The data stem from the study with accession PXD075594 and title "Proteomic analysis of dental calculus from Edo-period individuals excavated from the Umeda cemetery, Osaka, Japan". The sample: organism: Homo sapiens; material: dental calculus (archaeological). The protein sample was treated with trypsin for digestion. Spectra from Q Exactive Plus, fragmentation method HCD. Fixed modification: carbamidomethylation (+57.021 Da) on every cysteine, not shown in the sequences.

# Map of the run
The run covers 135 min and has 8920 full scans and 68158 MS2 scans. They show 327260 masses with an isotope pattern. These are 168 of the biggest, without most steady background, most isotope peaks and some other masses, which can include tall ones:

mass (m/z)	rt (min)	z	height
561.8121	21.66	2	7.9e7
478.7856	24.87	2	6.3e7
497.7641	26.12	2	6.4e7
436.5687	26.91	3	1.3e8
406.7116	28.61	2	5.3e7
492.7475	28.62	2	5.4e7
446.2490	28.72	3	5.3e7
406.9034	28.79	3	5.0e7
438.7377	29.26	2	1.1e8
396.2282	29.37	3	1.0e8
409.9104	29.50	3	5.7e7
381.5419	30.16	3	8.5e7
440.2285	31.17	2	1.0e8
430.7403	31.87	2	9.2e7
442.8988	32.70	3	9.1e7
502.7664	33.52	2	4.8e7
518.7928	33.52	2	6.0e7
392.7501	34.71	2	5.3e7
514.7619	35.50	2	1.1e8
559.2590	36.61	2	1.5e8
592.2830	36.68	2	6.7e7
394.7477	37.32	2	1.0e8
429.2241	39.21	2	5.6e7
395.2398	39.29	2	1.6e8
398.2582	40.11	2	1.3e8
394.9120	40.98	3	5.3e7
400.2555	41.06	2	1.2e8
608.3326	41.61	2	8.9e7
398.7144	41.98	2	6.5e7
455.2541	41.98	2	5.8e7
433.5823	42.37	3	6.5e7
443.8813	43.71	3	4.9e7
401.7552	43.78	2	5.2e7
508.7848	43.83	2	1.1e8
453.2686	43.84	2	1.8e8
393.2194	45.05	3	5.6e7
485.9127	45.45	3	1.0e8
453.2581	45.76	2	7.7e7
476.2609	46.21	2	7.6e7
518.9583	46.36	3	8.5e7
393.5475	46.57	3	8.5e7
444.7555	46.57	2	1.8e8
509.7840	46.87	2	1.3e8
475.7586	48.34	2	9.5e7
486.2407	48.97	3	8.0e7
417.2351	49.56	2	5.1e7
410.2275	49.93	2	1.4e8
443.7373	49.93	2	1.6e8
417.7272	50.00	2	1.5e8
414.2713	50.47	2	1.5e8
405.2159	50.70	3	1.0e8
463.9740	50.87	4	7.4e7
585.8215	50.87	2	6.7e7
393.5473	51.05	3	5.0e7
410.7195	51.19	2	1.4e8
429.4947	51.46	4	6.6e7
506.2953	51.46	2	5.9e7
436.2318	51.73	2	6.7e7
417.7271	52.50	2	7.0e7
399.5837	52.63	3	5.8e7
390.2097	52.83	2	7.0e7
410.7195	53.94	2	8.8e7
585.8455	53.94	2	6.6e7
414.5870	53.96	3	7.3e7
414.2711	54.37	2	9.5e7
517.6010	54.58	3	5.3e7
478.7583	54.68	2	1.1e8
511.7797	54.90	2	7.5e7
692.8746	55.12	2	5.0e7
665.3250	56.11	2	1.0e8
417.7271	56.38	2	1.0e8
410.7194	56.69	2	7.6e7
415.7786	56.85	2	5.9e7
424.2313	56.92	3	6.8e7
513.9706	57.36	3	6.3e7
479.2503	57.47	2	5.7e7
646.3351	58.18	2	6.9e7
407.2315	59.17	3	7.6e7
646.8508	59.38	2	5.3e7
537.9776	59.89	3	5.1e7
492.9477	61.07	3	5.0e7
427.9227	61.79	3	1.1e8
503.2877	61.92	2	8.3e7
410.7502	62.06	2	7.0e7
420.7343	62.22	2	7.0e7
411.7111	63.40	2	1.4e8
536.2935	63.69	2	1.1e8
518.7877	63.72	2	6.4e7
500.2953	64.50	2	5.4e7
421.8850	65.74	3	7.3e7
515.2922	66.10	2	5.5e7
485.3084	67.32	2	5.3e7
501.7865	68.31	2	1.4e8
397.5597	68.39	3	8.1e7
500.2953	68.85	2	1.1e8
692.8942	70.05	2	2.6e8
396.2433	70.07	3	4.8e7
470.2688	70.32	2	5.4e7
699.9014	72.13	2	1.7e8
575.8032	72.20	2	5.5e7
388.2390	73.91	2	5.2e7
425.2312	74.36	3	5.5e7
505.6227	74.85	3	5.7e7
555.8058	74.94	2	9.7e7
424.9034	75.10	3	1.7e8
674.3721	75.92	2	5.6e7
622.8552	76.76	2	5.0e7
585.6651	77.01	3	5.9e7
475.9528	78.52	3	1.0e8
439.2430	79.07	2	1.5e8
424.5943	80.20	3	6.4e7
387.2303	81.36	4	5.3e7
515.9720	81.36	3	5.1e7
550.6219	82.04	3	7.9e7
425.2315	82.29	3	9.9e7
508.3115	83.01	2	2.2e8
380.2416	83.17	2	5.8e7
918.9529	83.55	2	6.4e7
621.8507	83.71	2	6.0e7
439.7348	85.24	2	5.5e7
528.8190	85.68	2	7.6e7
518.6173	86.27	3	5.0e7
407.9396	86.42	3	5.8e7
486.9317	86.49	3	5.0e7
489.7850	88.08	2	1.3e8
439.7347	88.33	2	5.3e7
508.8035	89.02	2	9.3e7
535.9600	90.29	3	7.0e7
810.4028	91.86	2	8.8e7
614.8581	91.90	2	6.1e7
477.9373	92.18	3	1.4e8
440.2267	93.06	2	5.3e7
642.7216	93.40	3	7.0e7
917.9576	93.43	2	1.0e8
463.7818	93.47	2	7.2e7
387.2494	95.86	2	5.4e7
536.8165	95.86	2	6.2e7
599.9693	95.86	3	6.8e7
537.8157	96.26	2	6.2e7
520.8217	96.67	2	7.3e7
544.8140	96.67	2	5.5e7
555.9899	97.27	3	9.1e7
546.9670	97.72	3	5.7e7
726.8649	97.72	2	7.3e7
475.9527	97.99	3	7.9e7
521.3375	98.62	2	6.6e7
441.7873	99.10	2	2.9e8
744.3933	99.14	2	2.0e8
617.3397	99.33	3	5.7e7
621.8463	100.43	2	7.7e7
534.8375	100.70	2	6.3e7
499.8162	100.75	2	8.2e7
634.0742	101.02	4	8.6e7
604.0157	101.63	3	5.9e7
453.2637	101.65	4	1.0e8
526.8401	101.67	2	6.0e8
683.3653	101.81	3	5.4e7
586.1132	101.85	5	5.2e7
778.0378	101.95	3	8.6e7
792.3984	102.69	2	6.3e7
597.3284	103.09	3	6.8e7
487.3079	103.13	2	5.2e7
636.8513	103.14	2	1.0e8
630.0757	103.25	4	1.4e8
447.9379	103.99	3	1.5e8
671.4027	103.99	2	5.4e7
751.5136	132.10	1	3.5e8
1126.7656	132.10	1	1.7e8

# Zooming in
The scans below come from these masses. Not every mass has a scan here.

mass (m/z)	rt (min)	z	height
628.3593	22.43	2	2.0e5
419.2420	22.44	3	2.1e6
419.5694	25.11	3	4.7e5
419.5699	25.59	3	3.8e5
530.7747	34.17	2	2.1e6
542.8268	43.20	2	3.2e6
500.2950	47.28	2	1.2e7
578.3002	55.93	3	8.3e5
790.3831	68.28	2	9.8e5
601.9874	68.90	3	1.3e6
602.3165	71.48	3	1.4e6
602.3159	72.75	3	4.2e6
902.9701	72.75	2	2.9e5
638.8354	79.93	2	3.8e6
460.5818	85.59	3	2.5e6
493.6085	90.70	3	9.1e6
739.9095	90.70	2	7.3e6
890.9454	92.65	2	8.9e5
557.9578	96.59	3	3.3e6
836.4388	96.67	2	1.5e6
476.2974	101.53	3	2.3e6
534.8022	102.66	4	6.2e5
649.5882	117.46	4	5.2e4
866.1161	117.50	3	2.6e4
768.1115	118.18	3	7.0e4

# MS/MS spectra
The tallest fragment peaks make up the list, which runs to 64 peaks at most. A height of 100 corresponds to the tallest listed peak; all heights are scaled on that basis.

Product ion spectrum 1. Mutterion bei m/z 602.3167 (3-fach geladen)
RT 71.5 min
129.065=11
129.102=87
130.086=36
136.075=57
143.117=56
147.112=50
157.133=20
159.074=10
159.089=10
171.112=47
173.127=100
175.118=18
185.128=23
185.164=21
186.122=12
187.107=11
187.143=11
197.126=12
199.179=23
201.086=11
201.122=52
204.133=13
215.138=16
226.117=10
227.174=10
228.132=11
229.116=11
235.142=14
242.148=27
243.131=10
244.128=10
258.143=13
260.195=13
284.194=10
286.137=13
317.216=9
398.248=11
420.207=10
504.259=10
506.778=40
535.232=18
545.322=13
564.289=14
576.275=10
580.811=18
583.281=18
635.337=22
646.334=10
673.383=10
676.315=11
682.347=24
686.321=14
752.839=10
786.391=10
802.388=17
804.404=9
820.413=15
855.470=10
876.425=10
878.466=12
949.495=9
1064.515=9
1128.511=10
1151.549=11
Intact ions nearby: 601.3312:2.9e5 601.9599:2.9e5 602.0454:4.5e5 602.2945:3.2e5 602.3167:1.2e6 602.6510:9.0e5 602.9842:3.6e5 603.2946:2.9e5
Peak assignments: 129.102 y1-H2O, 130.086 y1-NH3, 136.075 immonium Y, 143.117 a2, 147.112 y1, 171.112 b2, 242.148 b3, 260.195 y2, 284.194 int VAL, 576.275 y10^2, 635.337 y5, 676.315 y12^2, 878.466 y7, 949.495 y8, 1064.515 y9, 1151.549 y10
Candidates:
  AVALVAESN[Deamidated]ADKPDYLK: 98%

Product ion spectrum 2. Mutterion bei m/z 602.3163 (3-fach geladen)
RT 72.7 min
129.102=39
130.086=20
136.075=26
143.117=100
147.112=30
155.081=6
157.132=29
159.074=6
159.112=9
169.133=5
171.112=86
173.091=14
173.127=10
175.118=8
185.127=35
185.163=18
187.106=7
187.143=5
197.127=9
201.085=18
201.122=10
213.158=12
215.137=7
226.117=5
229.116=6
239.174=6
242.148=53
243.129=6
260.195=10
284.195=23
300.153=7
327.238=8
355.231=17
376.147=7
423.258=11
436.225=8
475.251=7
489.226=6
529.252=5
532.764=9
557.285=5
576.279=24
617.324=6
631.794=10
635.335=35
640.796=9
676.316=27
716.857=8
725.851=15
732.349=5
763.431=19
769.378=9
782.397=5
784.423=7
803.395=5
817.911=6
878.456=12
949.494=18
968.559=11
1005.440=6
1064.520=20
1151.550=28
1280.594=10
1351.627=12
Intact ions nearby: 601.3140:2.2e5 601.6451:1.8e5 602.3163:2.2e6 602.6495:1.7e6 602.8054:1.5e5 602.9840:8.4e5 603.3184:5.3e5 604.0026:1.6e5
Same precursor as scan 1. Recurring here: that scan's y2, y5, y7, y8, y9, y10, y10^2 and y12^2.
Peak assignments: 129.102 y1-H2O, 130.086 y1-NH3, 136.075 immonium Y, 143.117 a2, 147.112 y1, 157.132 int AL-CO, 171.112 b2, 173.091 int AE-CO, 185.127 int AL, 185.163 int LV-CO, 201.085 int AE, 213.158 int LV, 242.148 b3, 260.195 y2, 284.195 int VAL, 300.153 int VAE, 327.238 a4, 355.231 b4, 376.147 int PDY, 423.258 y3, 475.251 y8^2, 532.764 y9^2, 576.279 y10^2, 617.324 y5-H2O, 631.794 y11-H2O^2, 635.335 y5, 640.796 y11^2, 676.316 y12^2, 725.851 y13^2, 763.431 y6, 782.397 y14^2, 817.911 y15^2, 878.456 y7, 949.494 y8, 1064.520 y9, 1151.550 y10, 1280.594 y11, 1351.627 y12
Candidates:
  AVALVAESN[Deamidated]ADKPDYLK: 99%

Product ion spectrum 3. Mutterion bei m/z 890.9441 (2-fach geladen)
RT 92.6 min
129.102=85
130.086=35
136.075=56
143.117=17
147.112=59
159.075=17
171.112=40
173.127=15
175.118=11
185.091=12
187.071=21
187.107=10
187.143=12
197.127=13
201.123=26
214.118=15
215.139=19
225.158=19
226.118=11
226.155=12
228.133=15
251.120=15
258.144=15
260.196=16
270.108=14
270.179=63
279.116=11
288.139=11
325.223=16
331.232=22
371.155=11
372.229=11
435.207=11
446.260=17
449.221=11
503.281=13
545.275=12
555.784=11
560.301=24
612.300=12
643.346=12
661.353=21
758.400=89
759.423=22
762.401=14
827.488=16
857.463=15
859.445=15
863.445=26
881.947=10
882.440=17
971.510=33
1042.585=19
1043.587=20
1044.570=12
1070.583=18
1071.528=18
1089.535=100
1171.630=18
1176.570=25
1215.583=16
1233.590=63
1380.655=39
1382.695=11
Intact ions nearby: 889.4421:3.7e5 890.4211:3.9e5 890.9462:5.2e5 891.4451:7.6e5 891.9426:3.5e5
Peak assignments: 129.102 y1-H2O, 130.086 y1-NH3, 143.117 a2, 147.112 y1, 159.075 int TG, 171.112 b2, 185.091 int SP, 187.071 int N[Deamidated]A, 251.120 int MF-CO, 260.196 y2, 270.179 b3, 279.116 int MF, 331.232 y3, 371.155 int GSPE, 435.207 int GVMF, 446.260 y4, 503.281 y5, 545.275 y11^2, 560.301 y6, 643.346 y7-H2O, 661.353 y7, 762.401 y8, 863.445 y9, 1071.528 y11-H2O, 1089.535 y11, 1176.570 y12, 1215.583 y13-H2O, 1233.590 y13, 1380.655 y14
Candidates:
  IGVMFGSPETTTGGN[Deamidated]ALK: 98%

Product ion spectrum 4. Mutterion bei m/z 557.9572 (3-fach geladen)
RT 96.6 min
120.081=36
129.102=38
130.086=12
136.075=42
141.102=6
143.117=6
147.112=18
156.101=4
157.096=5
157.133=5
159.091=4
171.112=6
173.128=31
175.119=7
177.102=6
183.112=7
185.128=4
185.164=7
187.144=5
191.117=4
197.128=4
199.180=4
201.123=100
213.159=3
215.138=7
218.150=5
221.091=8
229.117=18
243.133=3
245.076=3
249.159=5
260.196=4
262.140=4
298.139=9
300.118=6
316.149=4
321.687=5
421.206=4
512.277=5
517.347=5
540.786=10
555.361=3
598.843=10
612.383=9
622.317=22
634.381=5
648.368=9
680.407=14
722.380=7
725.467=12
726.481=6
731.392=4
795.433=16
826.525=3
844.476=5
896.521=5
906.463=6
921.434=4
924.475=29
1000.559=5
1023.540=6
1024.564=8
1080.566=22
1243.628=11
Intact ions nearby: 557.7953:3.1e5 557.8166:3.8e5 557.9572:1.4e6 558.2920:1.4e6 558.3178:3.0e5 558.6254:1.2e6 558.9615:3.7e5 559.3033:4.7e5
Peak assignments: 129.102 y1-H2O, 130.086 y1-NH3, 136.075 immonium Y, 147.112 y1, 157.096 int GV, 201.123 a2, 221.091 int YG, 229.117 b2, 245.076 int ED, 260.196 y2, 298.139 b3-H2O, 316.149 b3, 421.206 int SIYG, 512.277 y8^2, 517.347 y4, 540.786 y9^2, 622.317 y10^2, 680.407 y5, 722.380 y12^2, 795.433 y6, 906.463 y7-H2O, 924.475 y7, 1023.540 y8, 1080.566 y9, 1243.628 y10
Candidates:
  DLSIYGVEDYTRIK: 99%

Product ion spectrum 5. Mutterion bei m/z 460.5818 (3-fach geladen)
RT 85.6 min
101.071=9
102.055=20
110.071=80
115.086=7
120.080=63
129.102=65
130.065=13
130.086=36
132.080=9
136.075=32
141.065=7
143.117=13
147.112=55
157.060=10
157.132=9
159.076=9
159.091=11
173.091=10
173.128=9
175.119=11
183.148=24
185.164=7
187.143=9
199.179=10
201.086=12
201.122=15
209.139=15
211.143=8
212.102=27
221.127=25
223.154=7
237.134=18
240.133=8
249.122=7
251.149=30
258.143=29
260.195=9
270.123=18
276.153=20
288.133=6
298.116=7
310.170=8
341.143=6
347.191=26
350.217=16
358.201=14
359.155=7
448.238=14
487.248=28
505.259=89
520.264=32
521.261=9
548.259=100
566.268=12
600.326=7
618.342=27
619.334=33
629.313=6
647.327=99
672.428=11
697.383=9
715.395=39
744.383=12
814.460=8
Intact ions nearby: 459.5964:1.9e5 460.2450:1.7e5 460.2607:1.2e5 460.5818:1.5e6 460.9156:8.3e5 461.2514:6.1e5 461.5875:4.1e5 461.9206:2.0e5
Peak assignments: 102.055 a1, 110.071 immonium H, 129.102 y1-H2O, 130.086 y1-NH3, 141.065 int GT-H2O, 147.112 y1, 159.076 int GT, 159.091 immonium W, 173.091 int TA, 183.148 int PL-CO, 201.086 int AE, 209.139 int HV-CO, 211.143 int PL, 223.154 int LH-CO, 237.134 int HV, 251.149 int LH, 258.143 y2-H2O, 276.153 y2, 288.133 a2, 298.116 b2-H2O, 347.191 y3, 350.217 int LHV, 358.201 y7^2, 359.155 int GTAE, 448.238 y4, 487.248 y5-H2O, 505.259 y5, 548.259 b4-H2O, 566.268 b4, 600.326 y6-H2O, 618.342 y6, 647.327 b5-H2O, 697.383 y7-H2O, 715.395 y7, 744.383 b6-H2O, 814.460 y8
Candidates:
  EWLHVPLGTAEK: 99%

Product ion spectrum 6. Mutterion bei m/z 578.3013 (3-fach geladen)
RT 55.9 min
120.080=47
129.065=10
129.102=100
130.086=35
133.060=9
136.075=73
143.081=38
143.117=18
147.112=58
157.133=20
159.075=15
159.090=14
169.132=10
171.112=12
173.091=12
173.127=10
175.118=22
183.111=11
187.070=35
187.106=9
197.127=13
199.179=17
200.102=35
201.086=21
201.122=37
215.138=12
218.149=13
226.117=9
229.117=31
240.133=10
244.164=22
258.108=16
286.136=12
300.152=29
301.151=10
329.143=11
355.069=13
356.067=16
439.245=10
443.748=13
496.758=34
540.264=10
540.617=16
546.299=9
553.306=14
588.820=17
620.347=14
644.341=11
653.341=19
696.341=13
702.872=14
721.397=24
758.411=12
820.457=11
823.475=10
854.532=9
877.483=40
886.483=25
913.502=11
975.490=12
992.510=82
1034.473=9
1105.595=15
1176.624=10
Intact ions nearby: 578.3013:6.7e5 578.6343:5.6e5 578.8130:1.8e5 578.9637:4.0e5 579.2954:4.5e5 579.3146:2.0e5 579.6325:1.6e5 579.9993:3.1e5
Peak assignments: none made
Candidates: no confident match

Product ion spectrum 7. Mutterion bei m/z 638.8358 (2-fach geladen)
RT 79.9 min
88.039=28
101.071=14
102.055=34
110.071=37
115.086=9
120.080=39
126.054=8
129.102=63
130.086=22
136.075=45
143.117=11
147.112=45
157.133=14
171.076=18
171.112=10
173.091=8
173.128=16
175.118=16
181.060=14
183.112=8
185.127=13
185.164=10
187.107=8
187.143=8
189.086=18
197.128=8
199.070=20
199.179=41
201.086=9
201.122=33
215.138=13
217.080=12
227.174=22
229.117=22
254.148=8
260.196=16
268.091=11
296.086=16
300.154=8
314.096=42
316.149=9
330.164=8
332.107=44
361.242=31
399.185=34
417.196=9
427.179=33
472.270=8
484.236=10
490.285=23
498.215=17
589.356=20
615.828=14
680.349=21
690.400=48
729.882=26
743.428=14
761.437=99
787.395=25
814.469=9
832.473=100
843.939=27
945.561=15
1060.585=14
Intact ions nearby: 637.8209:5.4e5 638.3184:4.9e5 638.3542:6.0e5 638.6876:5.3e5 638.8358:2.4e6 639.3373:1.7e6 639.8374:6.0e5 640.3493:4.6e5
Peak assignments: 88.039 immonium D, 102.055 a1, 129.102 y1-H2O, 130.086 y1-NH3, 147.112 y1, 157.133 int LA-CO, 173.091 int AT, 173.128 int TV-CO, 183.112 int TV-H2O, 185.127 int LA, 187.143 int TL-CO, 189.086 a2, 197.128 int TL-H2O, 199.070 b2-H2O, 201.122 int TV, 215.138 int TL, 217.080 b2, 229.117 int DL, 260.196 y2, 300.154 int DLA, 314.096 b3-H2O, 316.149 int SDL, 330.164 int TVE, 332.107 b3, 361.242 y3, 427.179 b4-H2O, 472.270 y4-H2O, 490.285 y4, 498.215 b5-H2O, 589.356 y5, 690.400 y6, 743.428 y7-H2O, 761.437 y7, 814.469 y8-H2O, 832.473 y8, 945.561 y9, 1060.585 y10
Candidates:
  ESDLAATVETLK: 99%

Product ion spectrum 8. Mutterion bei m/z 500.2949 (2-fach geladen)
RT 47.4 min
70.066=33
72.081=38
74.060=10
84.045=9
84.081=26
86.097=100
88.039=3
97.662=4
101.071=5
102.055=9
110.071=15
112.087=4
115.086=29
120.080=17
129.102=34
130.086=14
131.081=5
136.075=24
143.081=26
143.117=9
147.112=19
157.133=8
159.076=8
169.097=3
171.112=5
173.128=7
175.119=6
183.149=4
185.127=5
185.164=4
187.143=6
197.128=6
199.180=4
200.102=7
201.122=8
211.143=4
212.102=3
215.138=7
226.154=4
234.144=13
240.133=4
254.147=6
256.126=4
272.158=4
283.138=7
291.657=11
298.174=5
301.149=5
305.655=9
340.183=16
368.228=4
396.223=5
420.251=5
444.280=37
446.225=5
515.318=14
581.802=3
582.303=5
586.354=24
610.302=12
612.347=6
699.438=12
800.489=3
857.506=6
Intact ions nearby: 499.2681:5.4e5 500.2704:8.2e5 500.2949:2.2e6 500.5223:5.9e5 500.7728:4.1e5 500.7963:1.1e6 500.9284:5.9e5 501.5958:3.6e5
Peak assignments: 70.066 immonium P, 74.060 immonium T, 84.081 immonium K-NH3, 86.097 immonium L/I, 115.086 a2, 129.102 y1-H2O, 130.086 y1-NH3, 131.081 int GT-CO, 143.081 b2, 147.112 y1, 157.133 int LA-CO, 159.076 int GT, 169.097 int AP, 173.128 int LS-CO, 183.149 int PL-CO, 185.127 int LA, 187.143 int TL-CO, 197.128 int TL-H2O, 200.102 b3, 201.122 int LS, 211.143 int PL, 215.138 int TL, 234.144 y2, 240.133 int AAP, 254.147 int GTL-H2O, 272.158 int GTL, 283.138 b4-H2O, 298.174 int PLS, 301.149 b4, 396.223 b5-H2O, 420.251 y9-H2O^2, 444.280 y4, 515.318 y5, 586.354 y6, 699.438 y7, 800.489 y8, 857.506 y9
Candidates:
  AAGTLAAPLSK: 99%

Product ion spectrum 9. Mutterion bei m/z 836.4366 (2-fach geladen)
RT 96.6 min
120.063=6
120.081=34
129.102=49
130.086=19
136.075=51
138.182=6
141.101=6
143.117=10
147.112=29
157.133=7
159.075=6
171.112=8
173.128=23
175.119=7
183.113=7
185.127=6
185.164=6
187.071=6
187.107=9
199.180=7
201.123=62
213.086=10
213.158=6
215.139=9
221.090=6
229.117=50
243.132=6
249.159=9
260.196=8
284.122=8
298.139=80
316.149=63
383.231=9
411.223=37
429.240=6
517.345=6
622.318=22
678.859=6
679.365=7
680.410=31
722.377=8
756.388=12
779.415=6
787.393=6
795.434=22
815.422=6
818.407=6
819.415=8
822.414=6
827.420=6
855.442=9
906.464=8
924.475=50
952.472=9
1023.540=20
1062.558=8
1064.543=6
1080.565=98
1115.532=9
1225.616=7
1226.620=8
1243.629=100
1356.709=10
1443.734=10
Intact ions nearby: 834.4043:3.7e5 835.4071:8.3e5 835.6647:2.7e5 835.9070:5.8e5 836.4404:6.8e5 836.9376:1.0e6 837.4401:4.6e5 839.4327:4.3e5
The same neutral mass as scan 4, in a different charge state and at about the same time. Shared peaks include that scan's y5, y6, y7, y8, y9, y10, y10^2 and y12^2.
Peak assignments: 129.102 y1-H2O, 130.086 y1-NH3, 136.075 immonium Y, 147.112 y1, 201.123 a2, 221.090 int YG, 229.117 b2, 260.196 y2, 298.139 b3-H2O, 316.149 b3, 411.223 b4-H2O, 517.345 y4, 622.318 y10^2, 678.859 y11^2, 679.365 y11^2+i, 680.410 y5, 722.377 y12^2, 795.434 y6, 827.420 p-H2O^2, 906.464 y7-H2O, 924.475 y7, 1023.540 y8, 1062.558 y9-H2O, 1080.565 y9, 1225.616 y10-H2O, 1226.620 y10-H2O+i, 1243.629 y10, 1356.709 y11, 1443.734 y12
Candidates:
  DLSIYGVEDYTRIK: 99%

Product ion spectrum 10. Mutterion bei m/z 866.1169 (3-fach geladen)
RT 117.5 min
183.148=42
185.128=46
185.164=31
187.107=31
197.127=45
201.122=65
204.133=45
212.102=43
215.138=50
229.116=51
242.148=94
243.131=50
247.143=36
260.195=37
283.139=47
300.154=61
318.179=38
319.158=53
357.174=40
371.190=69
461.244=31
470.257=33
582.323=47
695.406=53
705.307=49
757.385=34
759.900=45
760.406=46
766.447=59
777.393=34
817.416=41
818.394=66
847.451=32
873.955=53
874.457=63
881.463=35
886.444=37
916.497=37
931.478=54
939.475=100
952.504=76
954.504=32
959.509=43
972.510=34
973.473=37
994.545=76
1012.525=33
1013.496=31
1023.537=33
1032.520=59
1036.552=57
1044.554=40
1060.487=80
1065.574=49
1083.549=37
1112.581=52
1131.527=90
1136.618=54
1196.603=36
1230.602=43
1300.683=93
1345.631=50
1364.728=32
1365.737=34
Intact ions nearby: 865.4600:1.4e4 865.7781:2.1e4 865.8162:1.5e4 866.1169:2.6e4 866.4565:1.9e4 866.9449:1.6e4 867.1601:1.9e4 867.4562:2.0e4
Peak assignments: 187.107 y2-NH3, 204.133 y2, 242.148 b3, 300.154 int GLE, 318.179 b7-H2O^2, 319.158 y3, 371.190 b4, 582.323 int PGKDIA, 757.385 y6, 881.463 b9, 886.444 y7, 952.504 b10, 973.473 y8, 1060.487 y9, 1065.574 b11, 1112.581 y21^2, 1131.527 y10, 1136.618 b12, 1230.602 y11, 1345.631 y12, 1364.728 b14, 1365.737 b14+i
Candidates:
  AGLEPGKDIALALDVASSEFYKDGK isolated at M+2: 99%

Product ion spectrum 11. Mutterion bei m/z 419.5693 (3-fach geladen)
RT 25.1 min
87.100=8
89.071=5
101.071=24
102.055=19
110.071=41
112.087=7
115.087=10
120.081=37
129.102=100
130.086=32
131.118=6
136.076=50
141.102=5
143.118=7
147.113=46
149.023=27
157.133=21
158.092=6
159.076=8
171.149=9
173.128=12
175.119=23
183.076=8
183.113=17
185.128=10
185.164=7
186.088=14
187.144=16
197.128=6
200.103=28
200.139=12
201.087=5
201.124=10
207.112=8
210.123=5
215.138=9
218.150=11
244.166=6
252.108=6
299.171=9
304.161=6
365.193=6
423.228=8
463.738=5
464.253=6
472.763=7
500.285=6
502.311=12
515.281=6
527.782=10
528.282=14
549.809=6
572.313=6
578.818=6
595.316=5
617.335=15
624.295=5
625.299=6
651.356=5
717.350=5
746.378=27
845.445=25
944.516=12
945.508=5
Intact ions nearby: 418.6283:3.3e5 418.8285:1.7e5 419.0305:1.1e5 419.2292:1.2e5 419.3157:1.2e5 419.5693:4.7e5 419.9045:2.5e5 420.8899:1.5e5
Peak assignments: 101.071 immonium Q, 112.087 immonium R-NH3, 129.102 y1-H2O, 130.086 y1-NH3, 147.113 y1, 157.133 a2, 185.128 b2, 299.171 int AQV, 423.228 y7^2, 464.253 y8-NH3^2, 472.763 y8^2, 502.311 y4, 527.782 y9-H2O^2, 528.282 y9-NH3^2, 572.313 y10^2, 617.335 y5, 746.378 y6, 845.445 y7, 944.516 y8
Candidates:
  IAQVVQ[Deamidated]DQARK: 98%

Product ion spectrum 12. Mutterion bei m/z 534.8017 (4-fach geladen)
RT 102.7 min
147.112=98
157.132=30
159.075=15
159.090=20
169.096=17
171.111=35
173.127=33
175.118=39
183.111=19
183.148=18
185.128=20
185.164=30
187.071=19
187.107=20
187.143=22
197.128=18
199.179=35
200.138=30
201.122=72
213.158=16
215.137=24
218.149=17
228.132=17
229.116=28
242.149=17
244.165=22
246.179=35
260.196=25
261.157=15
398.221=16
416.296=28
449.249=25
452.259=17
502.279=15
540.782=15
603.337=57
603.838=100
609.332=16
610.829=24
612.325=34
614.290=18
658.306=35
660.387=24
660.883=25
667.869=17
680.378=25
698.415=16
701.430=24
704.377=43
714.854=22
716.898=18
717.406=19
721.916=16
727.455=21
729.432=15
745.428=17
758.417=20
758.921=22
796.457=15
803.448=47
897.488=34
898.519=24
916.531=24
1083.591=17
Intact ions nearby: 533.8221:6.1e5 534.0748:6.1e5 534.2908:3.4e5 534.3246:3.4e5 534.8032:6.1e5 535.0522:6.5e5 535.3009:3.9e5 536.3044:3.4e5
Peak assignments: 147.112 y1, 169.096 b2, 246.179 y2, 449.249 b9^2, 603.337 y5, 610.829 b12^2, 612.325 b6, 680.378 y19^3, 704.377 y6, 716.898 b14^2, 717.406 b14^2+i, 758.417 b15-H2O^2, 758.921 b15-NH3^2, 803.448 y7, 897.488 b9, 898.519 y8-H2O, 916.531 y8, 1083.591 b11
Candidates:
  PAVRGMITAVSHLVTVEEVK: 99%

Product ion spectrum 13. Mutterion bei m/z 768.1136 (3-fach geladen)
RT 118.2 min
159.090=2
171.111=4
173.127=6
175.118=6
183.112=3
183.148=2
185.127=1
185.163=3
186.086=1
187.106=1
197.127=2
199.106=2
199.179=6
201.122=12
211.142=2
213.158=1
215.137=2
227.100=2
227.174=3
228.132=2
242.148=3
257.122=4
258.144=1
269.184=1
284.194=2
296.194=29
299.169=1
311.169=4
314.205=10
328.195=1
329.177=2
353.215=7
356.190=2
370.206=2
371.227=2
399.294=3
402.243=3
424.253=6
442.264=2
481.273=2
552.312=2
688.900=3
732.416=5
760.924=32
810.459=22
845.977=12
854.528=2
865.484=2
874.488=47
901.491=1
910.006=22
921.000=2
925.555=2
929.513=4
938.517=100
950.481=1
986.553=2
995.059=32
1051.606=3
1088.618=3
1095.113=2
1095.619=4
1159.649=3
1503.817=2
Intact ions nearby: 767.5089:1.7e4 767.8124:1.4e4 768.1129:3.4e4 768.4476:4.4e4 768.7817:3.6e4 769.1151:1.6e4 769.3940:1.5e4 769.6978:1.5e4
Peak assignments: 171.111 int IG, 173.127 a2, 175.118 y1, 183.112 b2-H2O, 185.127 int LA, 186.086 int GAG, 199.179 int II-CO, 201.122 b2, 227.174 int II, 228.132 int GAV, 242.148 int IGA, 257.122 int GAGA, 284.194 int IIG, 296.194 b3-H2O, 299.169 int IGAG, 314.205 b3, 328.195 y3-NH3, 371.227 int SIIG, 402.243 y4, 688.900 y13^2, 732.416 y14^2, 760.924 y15^2, 810.459 y16^2, 845.977 y17^2, 865.484 y18-H2O^2, 874.488 y18^2, 901.491 y19-NH3^2, 910.006 y19^2, 925.555 y9-NH3, 929.513 y20-H2O^2, 938.517 y20^2, 986.553 y21-NH3^2, 995.059 y21^2, 1051.606 y22^2, 1088.618 y10-NH3, 1095.113 y23^2, 1095.619 y23^2+i, 1159.649 y11-NH3, 1503.817 y15-NH3
Candidates:
  LSIIGAGAVGSSLAYASLIRGVAR: 99%

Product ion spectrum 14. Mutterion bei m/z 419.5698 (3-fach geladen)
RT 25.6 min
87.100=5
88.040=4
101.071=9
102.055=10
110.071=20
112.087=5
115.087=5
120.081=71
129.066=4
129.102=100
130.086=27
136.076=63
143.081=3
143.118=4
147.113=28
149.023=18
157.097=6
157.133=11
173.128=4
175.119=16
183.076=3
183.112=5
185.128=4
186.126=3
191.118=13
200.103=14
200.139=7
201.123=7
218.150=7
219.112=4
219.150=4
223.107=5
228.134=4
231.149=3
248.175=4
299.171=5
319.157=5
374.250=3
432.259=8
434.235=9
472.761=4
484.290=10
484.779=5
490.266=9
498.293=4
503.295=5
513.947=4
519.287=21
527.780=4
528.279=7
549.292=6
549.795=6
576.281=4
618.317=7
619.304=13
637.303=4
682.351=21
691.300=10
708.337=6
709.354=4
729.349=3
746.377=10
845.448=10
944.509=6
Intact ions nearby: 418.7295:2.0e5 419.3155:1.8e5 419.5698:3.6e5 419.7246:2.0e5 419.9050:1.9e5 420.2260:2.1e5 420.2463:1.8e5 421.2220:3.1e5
Same precursor as scan 11. A modification may sit on another residue here, which would move the fragments between the two sites. Recurring here: scan 11's b2, y1, y6, y7, y8 and y8^2.
Peak assignments: 88.040 immonium D, 101.071 immonium Q, 112.087 immonium R-NH3, 129.102 y1-H2O, 130.086 y1-NH3, 147.113 y1, 157.133 a2, 185.128 b2, 374.250 y3, 472.761 y8^2, 503.295 y4, 527.780 y9-H2O^2, 528.279 y9-NH3^2, 618.317 y5, 729.349 y6-NH3, 746.377 y6, 845.448 y7, 944.509 y8
Candidates:
  IAQVVQDQ[Deamidated]ARK: 95%

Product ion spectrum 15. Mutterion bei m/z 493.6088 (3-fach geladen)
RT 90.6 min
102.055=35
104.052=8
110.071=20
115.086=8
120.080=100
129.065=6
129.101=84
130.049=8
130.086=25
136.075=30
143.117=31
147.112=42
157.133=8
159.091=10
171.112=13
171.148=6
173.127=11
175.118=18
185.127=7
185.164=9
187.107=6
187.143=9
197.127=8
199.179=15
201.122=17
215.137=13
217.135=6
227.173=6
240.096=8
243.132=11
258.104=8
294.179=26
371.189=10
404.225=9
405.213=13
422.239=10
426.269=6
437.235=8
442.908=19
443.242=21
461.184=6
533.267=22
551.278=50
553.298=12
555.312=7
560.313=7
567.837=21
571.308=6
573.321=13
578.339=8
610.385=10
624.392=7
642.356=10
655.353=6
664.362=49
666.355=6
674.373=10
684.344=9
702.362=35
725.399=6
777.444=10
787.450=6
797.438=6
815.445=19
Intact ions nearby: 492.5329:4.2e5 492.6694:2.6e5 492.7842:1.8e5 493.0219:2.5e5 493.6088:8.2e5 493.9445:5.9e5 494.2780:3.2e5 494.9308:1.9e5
Peak assignments: 102.055 immonium E, 120.080 immonium F, 129.101 y1-H2O, 130.086 y1-NH3, 147.112 y1, 187.143 int LT-CO, 197.127 int LT-H2O, 199.179 int LI-CO, 215.137 int LT, 227.173 int LI, 240.096 int EQ-H2O, 243.132 int EL, 258.104 int EQ, 294.179 y2, 371.189 int IEQ, 404.225 y3-H2O, 405.213 y3-NH3, 422.239 y3, 426.269 b4-H2O, 461.184 int TTEE, 533.267 y4-H2O, 551.278 y4, 555.312 b5-H2O, 573.321 b5, 664.362 y5, 702.362 b6, 777.444 y6, 787.450 a7, 797.438 b7-H2O, 815.445 b7
Candidates:
  KLTTEELIEQFK: 99%

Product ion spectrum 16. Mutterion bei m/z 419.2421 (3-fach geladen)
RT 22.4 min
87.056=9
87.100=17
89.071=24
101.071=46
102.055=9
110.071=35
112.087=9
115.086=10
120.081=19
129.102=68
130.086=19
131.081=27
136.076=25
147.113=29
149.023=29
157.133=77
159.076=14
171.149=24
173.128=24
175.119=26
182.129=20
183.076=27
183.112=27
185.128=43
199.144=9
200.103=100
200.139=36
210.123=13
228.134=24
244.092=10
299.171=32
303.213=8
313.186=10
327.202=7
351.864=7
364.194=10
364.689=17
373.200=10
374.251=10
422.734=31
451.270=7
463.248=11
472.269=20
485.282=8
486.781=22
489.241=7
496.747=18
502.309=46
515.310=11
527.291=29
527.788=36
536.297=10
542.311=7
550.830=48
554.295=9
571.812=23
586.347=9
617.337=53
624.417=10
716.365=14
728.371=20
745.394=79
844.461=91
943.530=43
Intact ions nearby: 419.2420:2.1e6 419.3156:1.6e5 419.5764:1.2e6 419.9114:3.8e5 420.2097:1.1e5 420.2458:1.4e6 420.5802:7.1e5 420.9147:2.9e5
Relative to scan 11, the neutral mass is about 0.98 Da lighter. Recurring here: that scan's b2, y1, y4 and y5. Moved by the same mass, divided by the ion's charge: that scan's y6 to 745.394, y7 to 844.461, y7^2 to 422.734, y8 to 943.530, y8^2 to 472.269.
Peak assignments: 101.071 immonium Q, 112.087 immonium R-NH3, 129.102 y1-H2O, 130.086 y1-NH3, 147.113 y1, 157.133 a2, 171.149 int VV-CO, 185.128 b2, 199.144 int VV, 200.103 int AQ, 200.139 int QV-CO, 228.134 int QV, 244.092 int QD, 299.171 int AQV, 303.213 y2, 313.186 b3, 327.202 int QVV, 364.194 y6-H2O^2, 364.689 y6-NH3^2, 373.200 y6^2, 374.251 y3, 422.734 y7^2, 472.269 y8^2, 485.282 y4-NH3, 502.309 y4, 527.291 y9-H2O^2, 527.788 y9-NH3^2, 536.297 y9^2, 571.812 y10^2, 617.337 y5, 728.371 y6-NH3, 745.394 y6, 844.461 y7, 943.530 y8
Candidates:
  IAQVVQDQARK: 99%

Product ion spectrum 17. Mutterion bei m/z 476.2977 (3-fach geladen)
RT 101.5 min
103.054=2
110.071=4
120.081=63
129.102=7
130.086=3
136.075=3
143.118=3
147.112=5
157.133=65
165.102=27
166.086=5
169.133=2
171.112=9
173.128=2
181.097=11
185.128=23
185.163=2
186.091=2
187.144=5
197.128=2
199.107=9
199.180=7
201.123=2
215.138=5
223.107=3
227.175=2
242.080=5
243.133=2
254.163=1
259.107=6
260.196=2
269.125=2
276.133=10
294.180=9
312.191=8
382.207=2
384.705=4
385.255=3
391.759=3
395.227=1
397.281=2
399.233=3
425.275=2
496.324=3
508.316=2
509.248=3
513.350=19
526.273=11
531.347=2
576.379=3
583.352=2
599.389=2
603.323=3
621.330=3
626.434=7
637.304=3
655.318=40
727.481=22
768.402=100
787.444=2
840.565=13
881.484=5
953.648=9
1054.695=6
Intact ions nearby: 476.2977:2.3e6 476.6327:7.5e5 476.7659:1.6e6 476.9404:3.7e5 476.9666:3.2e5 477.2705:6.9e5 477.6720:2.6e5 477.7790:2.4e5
Peak assignments: 120.081 immonium F, 129.102 y1-H2O, 130.086 y1-NH3, 147.112 y1, 259.107 b2-NH3, 260.196 y2, 276.133 b2, 294.180 int PTL-H2O, 312.191 int PTL, 425.275 int PTLL, 496.324 y4-NH3, 513.350 y4, 576.379 y10^2, 626.434 y5, 727.481 y6, 840.565 y7, 953.648 y8, 1054.695 y9
Candidates:
  FQPTLLTLPRIK: 99%

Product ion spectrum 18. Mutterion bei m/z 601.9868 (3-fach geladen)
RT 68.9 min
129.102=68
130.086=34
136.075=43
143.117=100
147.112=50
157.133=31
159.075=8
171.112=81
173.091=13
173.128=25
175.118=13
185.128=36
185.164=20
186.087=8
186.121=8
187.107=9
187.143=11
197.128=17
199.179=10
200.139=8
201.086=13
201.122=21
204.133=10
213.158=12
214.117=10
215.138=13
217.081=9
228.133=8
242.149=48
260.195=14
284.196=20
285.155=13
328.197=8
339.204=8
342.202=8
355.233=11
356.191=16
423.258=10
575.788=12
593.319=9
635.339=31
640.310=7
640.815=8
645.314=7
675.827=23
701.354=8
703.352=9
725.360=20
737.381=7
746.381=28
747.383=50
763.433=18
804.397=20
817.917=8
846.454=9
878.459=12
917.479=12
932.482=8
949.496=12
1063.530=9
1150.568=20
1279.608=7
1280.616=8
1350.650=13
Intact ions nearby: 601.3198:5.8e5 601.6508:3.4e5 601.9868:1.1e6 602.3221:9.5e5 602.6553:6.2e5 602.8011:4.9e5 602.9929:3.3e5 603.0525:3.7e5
Relative to scan 2, the neutral mass is about 0.99 Da lighter. Shared peaks include that scan's b4, y1, y2, y3, y5, y6, y7 and y8. Moved by the same mass, divided by the ion's charge: scan 2's y9 to 1063.530, y10 to 1150.568, y10^2 to 575.788, y11 to 1279.608, y11^2 to 640.310.
Peak assignments: 129.102 y1-H2O, 130.086 y1-NH3, 136.075 immonium Y, 143.117 a2, 147.112 y1, 157.133 int AL-CO, 171.112 b2, 173.091 int AE-CO, 185.128 int AL, 185.164 int LV-CO, 186.087 int NA, 201.086 int AE, 213.158 int LV, 217.081 int ES, 242.149 b3, 260.195 y2, 284.196 int VAL, 355.233 b4, 423.258 y3, 575.788 y10^2, 635.339 y5, 640.310 y11^2, 640.815 y11^2+i, 675.827 y12^2, 725.360 y13^2, 763.433 y6, 878.459 y7, 949.496 y8, 1063.530 y9, 1150.568 y10, 1279.608 y11, 1280.616 y11+i, 1350.650 y12
Candidates:
  AVALVAESNADKPDYLK: 99%

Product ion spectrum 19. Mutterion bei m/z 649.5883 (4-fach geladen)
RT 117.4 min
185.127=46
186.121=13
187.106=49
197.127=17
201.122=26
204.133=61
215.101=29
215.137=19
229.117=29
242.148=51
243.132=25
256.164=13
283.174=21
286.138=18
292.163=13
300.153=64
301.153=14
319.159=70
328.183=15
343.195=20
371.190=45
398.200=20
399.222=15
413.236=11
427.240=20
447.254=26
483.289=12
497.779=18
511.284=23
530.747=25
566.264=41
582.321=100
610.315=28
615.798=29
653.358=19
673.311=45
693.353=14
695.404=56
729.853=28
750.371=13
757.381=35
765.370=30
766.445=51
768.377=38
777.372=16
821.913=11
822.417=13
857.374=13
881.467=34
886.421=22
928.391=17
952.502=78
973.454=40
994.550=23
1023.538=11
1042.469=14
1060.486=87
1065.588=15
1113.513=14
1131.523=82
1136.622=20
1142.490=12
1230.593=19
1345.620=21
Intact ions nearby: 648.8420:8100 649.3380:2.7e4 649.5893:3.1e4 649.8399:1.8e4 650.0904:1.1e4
Peak assignments: 185.127 int IA, 186.121 y2-H2O, 187.106 y2-NH3, 201.122 int DI-CO, 204.133 y2, 215.101 int DV, 215.137 int LE-CO, 229.117 int DI, 242.148 b3, 243.132 int LE, 256.164 int ALA, 283.174 int PGK, 286.138 int DVA, 292.163 int YK, 300.153 int GLE, 319.159 y3, 328.183 int LDV, 343.195 a4, 371.190 b4, 398.200 int PGKD, 399.222 int ALDV, 413.236 int DIAL, 447.254 y4, 511.284 int PGKDI, 530.747 y9^2, 566.264 y10^2, 582.321 int PGKDIA, 610.315 y5, 615.798 y11^2, 653.358 b7, 673.311 y12^2, 729.853 y13^2, 750.371 b8-H2O, 757.381 y6, 765.370 y14^2, 768.377 b8, 821.913 y15^2, 822.417 y15^2+i, 881.467 b9, 886.421 y7, 952.502 b10, 973.454 y8, 1042.469 y9-H2O, 1060.486 y9, 1065.588 b11, 1113.513 y10-H2O, 1131.523 y10, 1136.622 b12, 1230.593 y11, 1345.620 y12
Candidates:
  AGLEPGKDIALALDVASSEFYKDGK isolated at M+1: 99%

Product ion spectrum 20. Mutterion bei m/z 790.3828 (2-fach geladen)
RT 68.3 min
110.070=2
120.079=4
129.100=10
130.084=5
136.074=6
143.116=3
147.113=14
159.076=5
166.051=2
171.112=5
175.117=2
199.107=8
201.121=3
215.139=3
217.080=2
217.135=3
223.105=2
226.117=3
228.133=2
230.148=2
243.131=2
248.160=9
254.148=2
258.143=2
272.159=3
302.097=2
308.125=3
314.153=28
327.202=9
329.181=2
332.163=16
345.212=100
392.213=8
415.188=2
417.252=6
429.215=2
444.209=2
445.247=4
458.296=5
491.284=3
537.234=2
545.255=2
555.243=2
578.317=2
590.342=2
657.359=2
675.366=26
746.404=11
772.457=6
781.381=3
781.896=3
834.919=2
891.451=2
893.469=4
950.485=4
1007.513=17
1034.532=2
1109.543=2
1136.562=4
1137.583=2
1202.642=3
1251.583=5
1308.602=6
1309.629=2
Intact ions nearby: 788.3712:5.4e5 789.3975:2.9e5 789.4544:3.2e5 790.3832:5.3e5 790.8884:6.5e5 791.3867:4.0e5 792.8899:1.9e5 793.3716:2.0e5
Peak assignments: 120.079 immonium F, 129.100 y1-H2O, 130.084 y1-NH3, 147.113 y1, 159.076 b2, 228.133 int GLG, 230.148 y2-H2O, 248.160 y2, 254.148 b3-H2O, 272.159 b3, 302.097 int GDE, 329.181 b4, 392.213 y4, 444.209 b5, 491.284 y5, 555.243 b6-H2O, 578.317 y6, 657.359 y7-H2O, 675.366 y7, 746.404 y8, 781.381 p-H2O^2, 893.469 y9, 950.485 y10, 1007.513 y11, 1136.562 y12, 1251.583 y13, 1308.602 y14
Candidates:
  TGLGDEGGFAPSVGSTK: 99%

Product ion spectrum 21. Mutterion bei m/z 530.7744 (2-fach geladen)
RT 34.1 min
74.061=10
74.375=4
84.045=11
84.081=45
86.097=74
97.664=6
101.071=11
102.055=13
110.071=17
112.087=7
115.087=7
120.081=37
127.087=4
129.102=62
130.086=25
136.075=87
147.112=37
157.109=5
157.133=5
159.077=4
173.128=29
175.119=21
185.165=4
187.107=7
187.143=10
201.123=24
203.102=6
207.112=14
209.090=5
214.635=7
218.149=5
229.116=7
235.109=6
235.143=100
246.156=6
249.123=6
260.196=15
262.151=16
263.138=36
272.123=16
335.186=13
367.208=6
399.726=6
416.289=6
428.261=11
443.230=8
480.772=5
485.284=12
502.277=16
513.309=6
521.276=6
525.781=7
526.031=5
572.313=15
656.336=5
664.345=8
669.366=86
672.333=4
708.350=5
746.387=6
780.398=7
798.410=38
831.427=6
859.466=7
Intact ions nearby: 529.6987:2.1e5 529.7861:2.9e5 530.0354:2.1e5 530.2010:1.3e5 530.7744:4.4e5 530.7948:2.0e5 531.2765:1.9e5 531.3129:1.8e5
Peak assignments: 84.045 immonium E-H2O, 102.055 immonium E, 112.087 immonium R-NH3, 136.075 immonium Y, 157.109 y1-H2O, 175.119 y1, 235.143 a2, 263.138 b2, 335.186 y7^2, 428.261 y4, 485.284 y5, 572.313 y6, 669.366 y7, 780.398 y8-H2O, 798.410 y8
Candidates:
  YVEPSGPGVR: 99%

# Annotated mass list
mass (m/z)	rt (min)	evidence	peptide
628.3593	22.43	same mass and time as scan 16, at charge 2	IAQVVQDQARK
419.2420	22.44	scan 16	IAQVVQDQARK
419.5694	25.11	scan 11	IAQVVQ[Deamidated]DQARK
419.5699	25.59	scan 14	IAQVVQDQ[Deamidated]ARK
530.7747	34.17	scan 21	YVEPSGPGVR
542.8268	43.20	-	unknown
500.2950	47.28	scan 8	AAGTLAAPLSK
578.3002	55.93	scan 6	unknown
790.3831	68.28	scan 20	TGLGDEGGFAPSVGSTK
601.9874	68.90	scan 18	AVALVAESNADKPDYLK
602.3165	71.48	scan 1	AVALVAESN[Deamidated]ADKPDYLK
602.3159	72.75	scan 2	AVALVAESN[Deamidated]ADKPDYLK
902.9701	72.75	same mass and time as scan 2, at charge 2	AVALVAESN[Deamidated]ADKPDYLK
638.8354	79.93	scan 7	ESDLAATVETLK
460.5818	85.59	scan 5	EWLHVPLGTAEK
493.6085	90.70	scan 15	KLTTEELIEQFK
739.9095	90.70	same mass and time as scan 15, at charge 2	KLTTEELIEQFK
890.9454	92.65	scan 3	IGVMFGSPETTTGGN[Deamidated]ALK
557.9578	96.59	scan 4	DLSIYGVEDYTRIK
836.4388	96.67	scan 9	DLSIYGVEDYTRIK
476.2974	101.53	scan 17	FQPTLLTLPRIK
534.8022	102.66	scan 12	PAVRGMITAVSHLVTVEEVK
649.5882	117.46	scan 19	AGLEPGKDIALALDVASSEFYKDGK isolated at M+1
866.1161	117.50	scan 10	AGLEPGKDIALALDVASSEFYKDGK isolated at M+2
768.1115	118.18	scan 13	LSIIGAGAVGSSLAYASLIRGVAR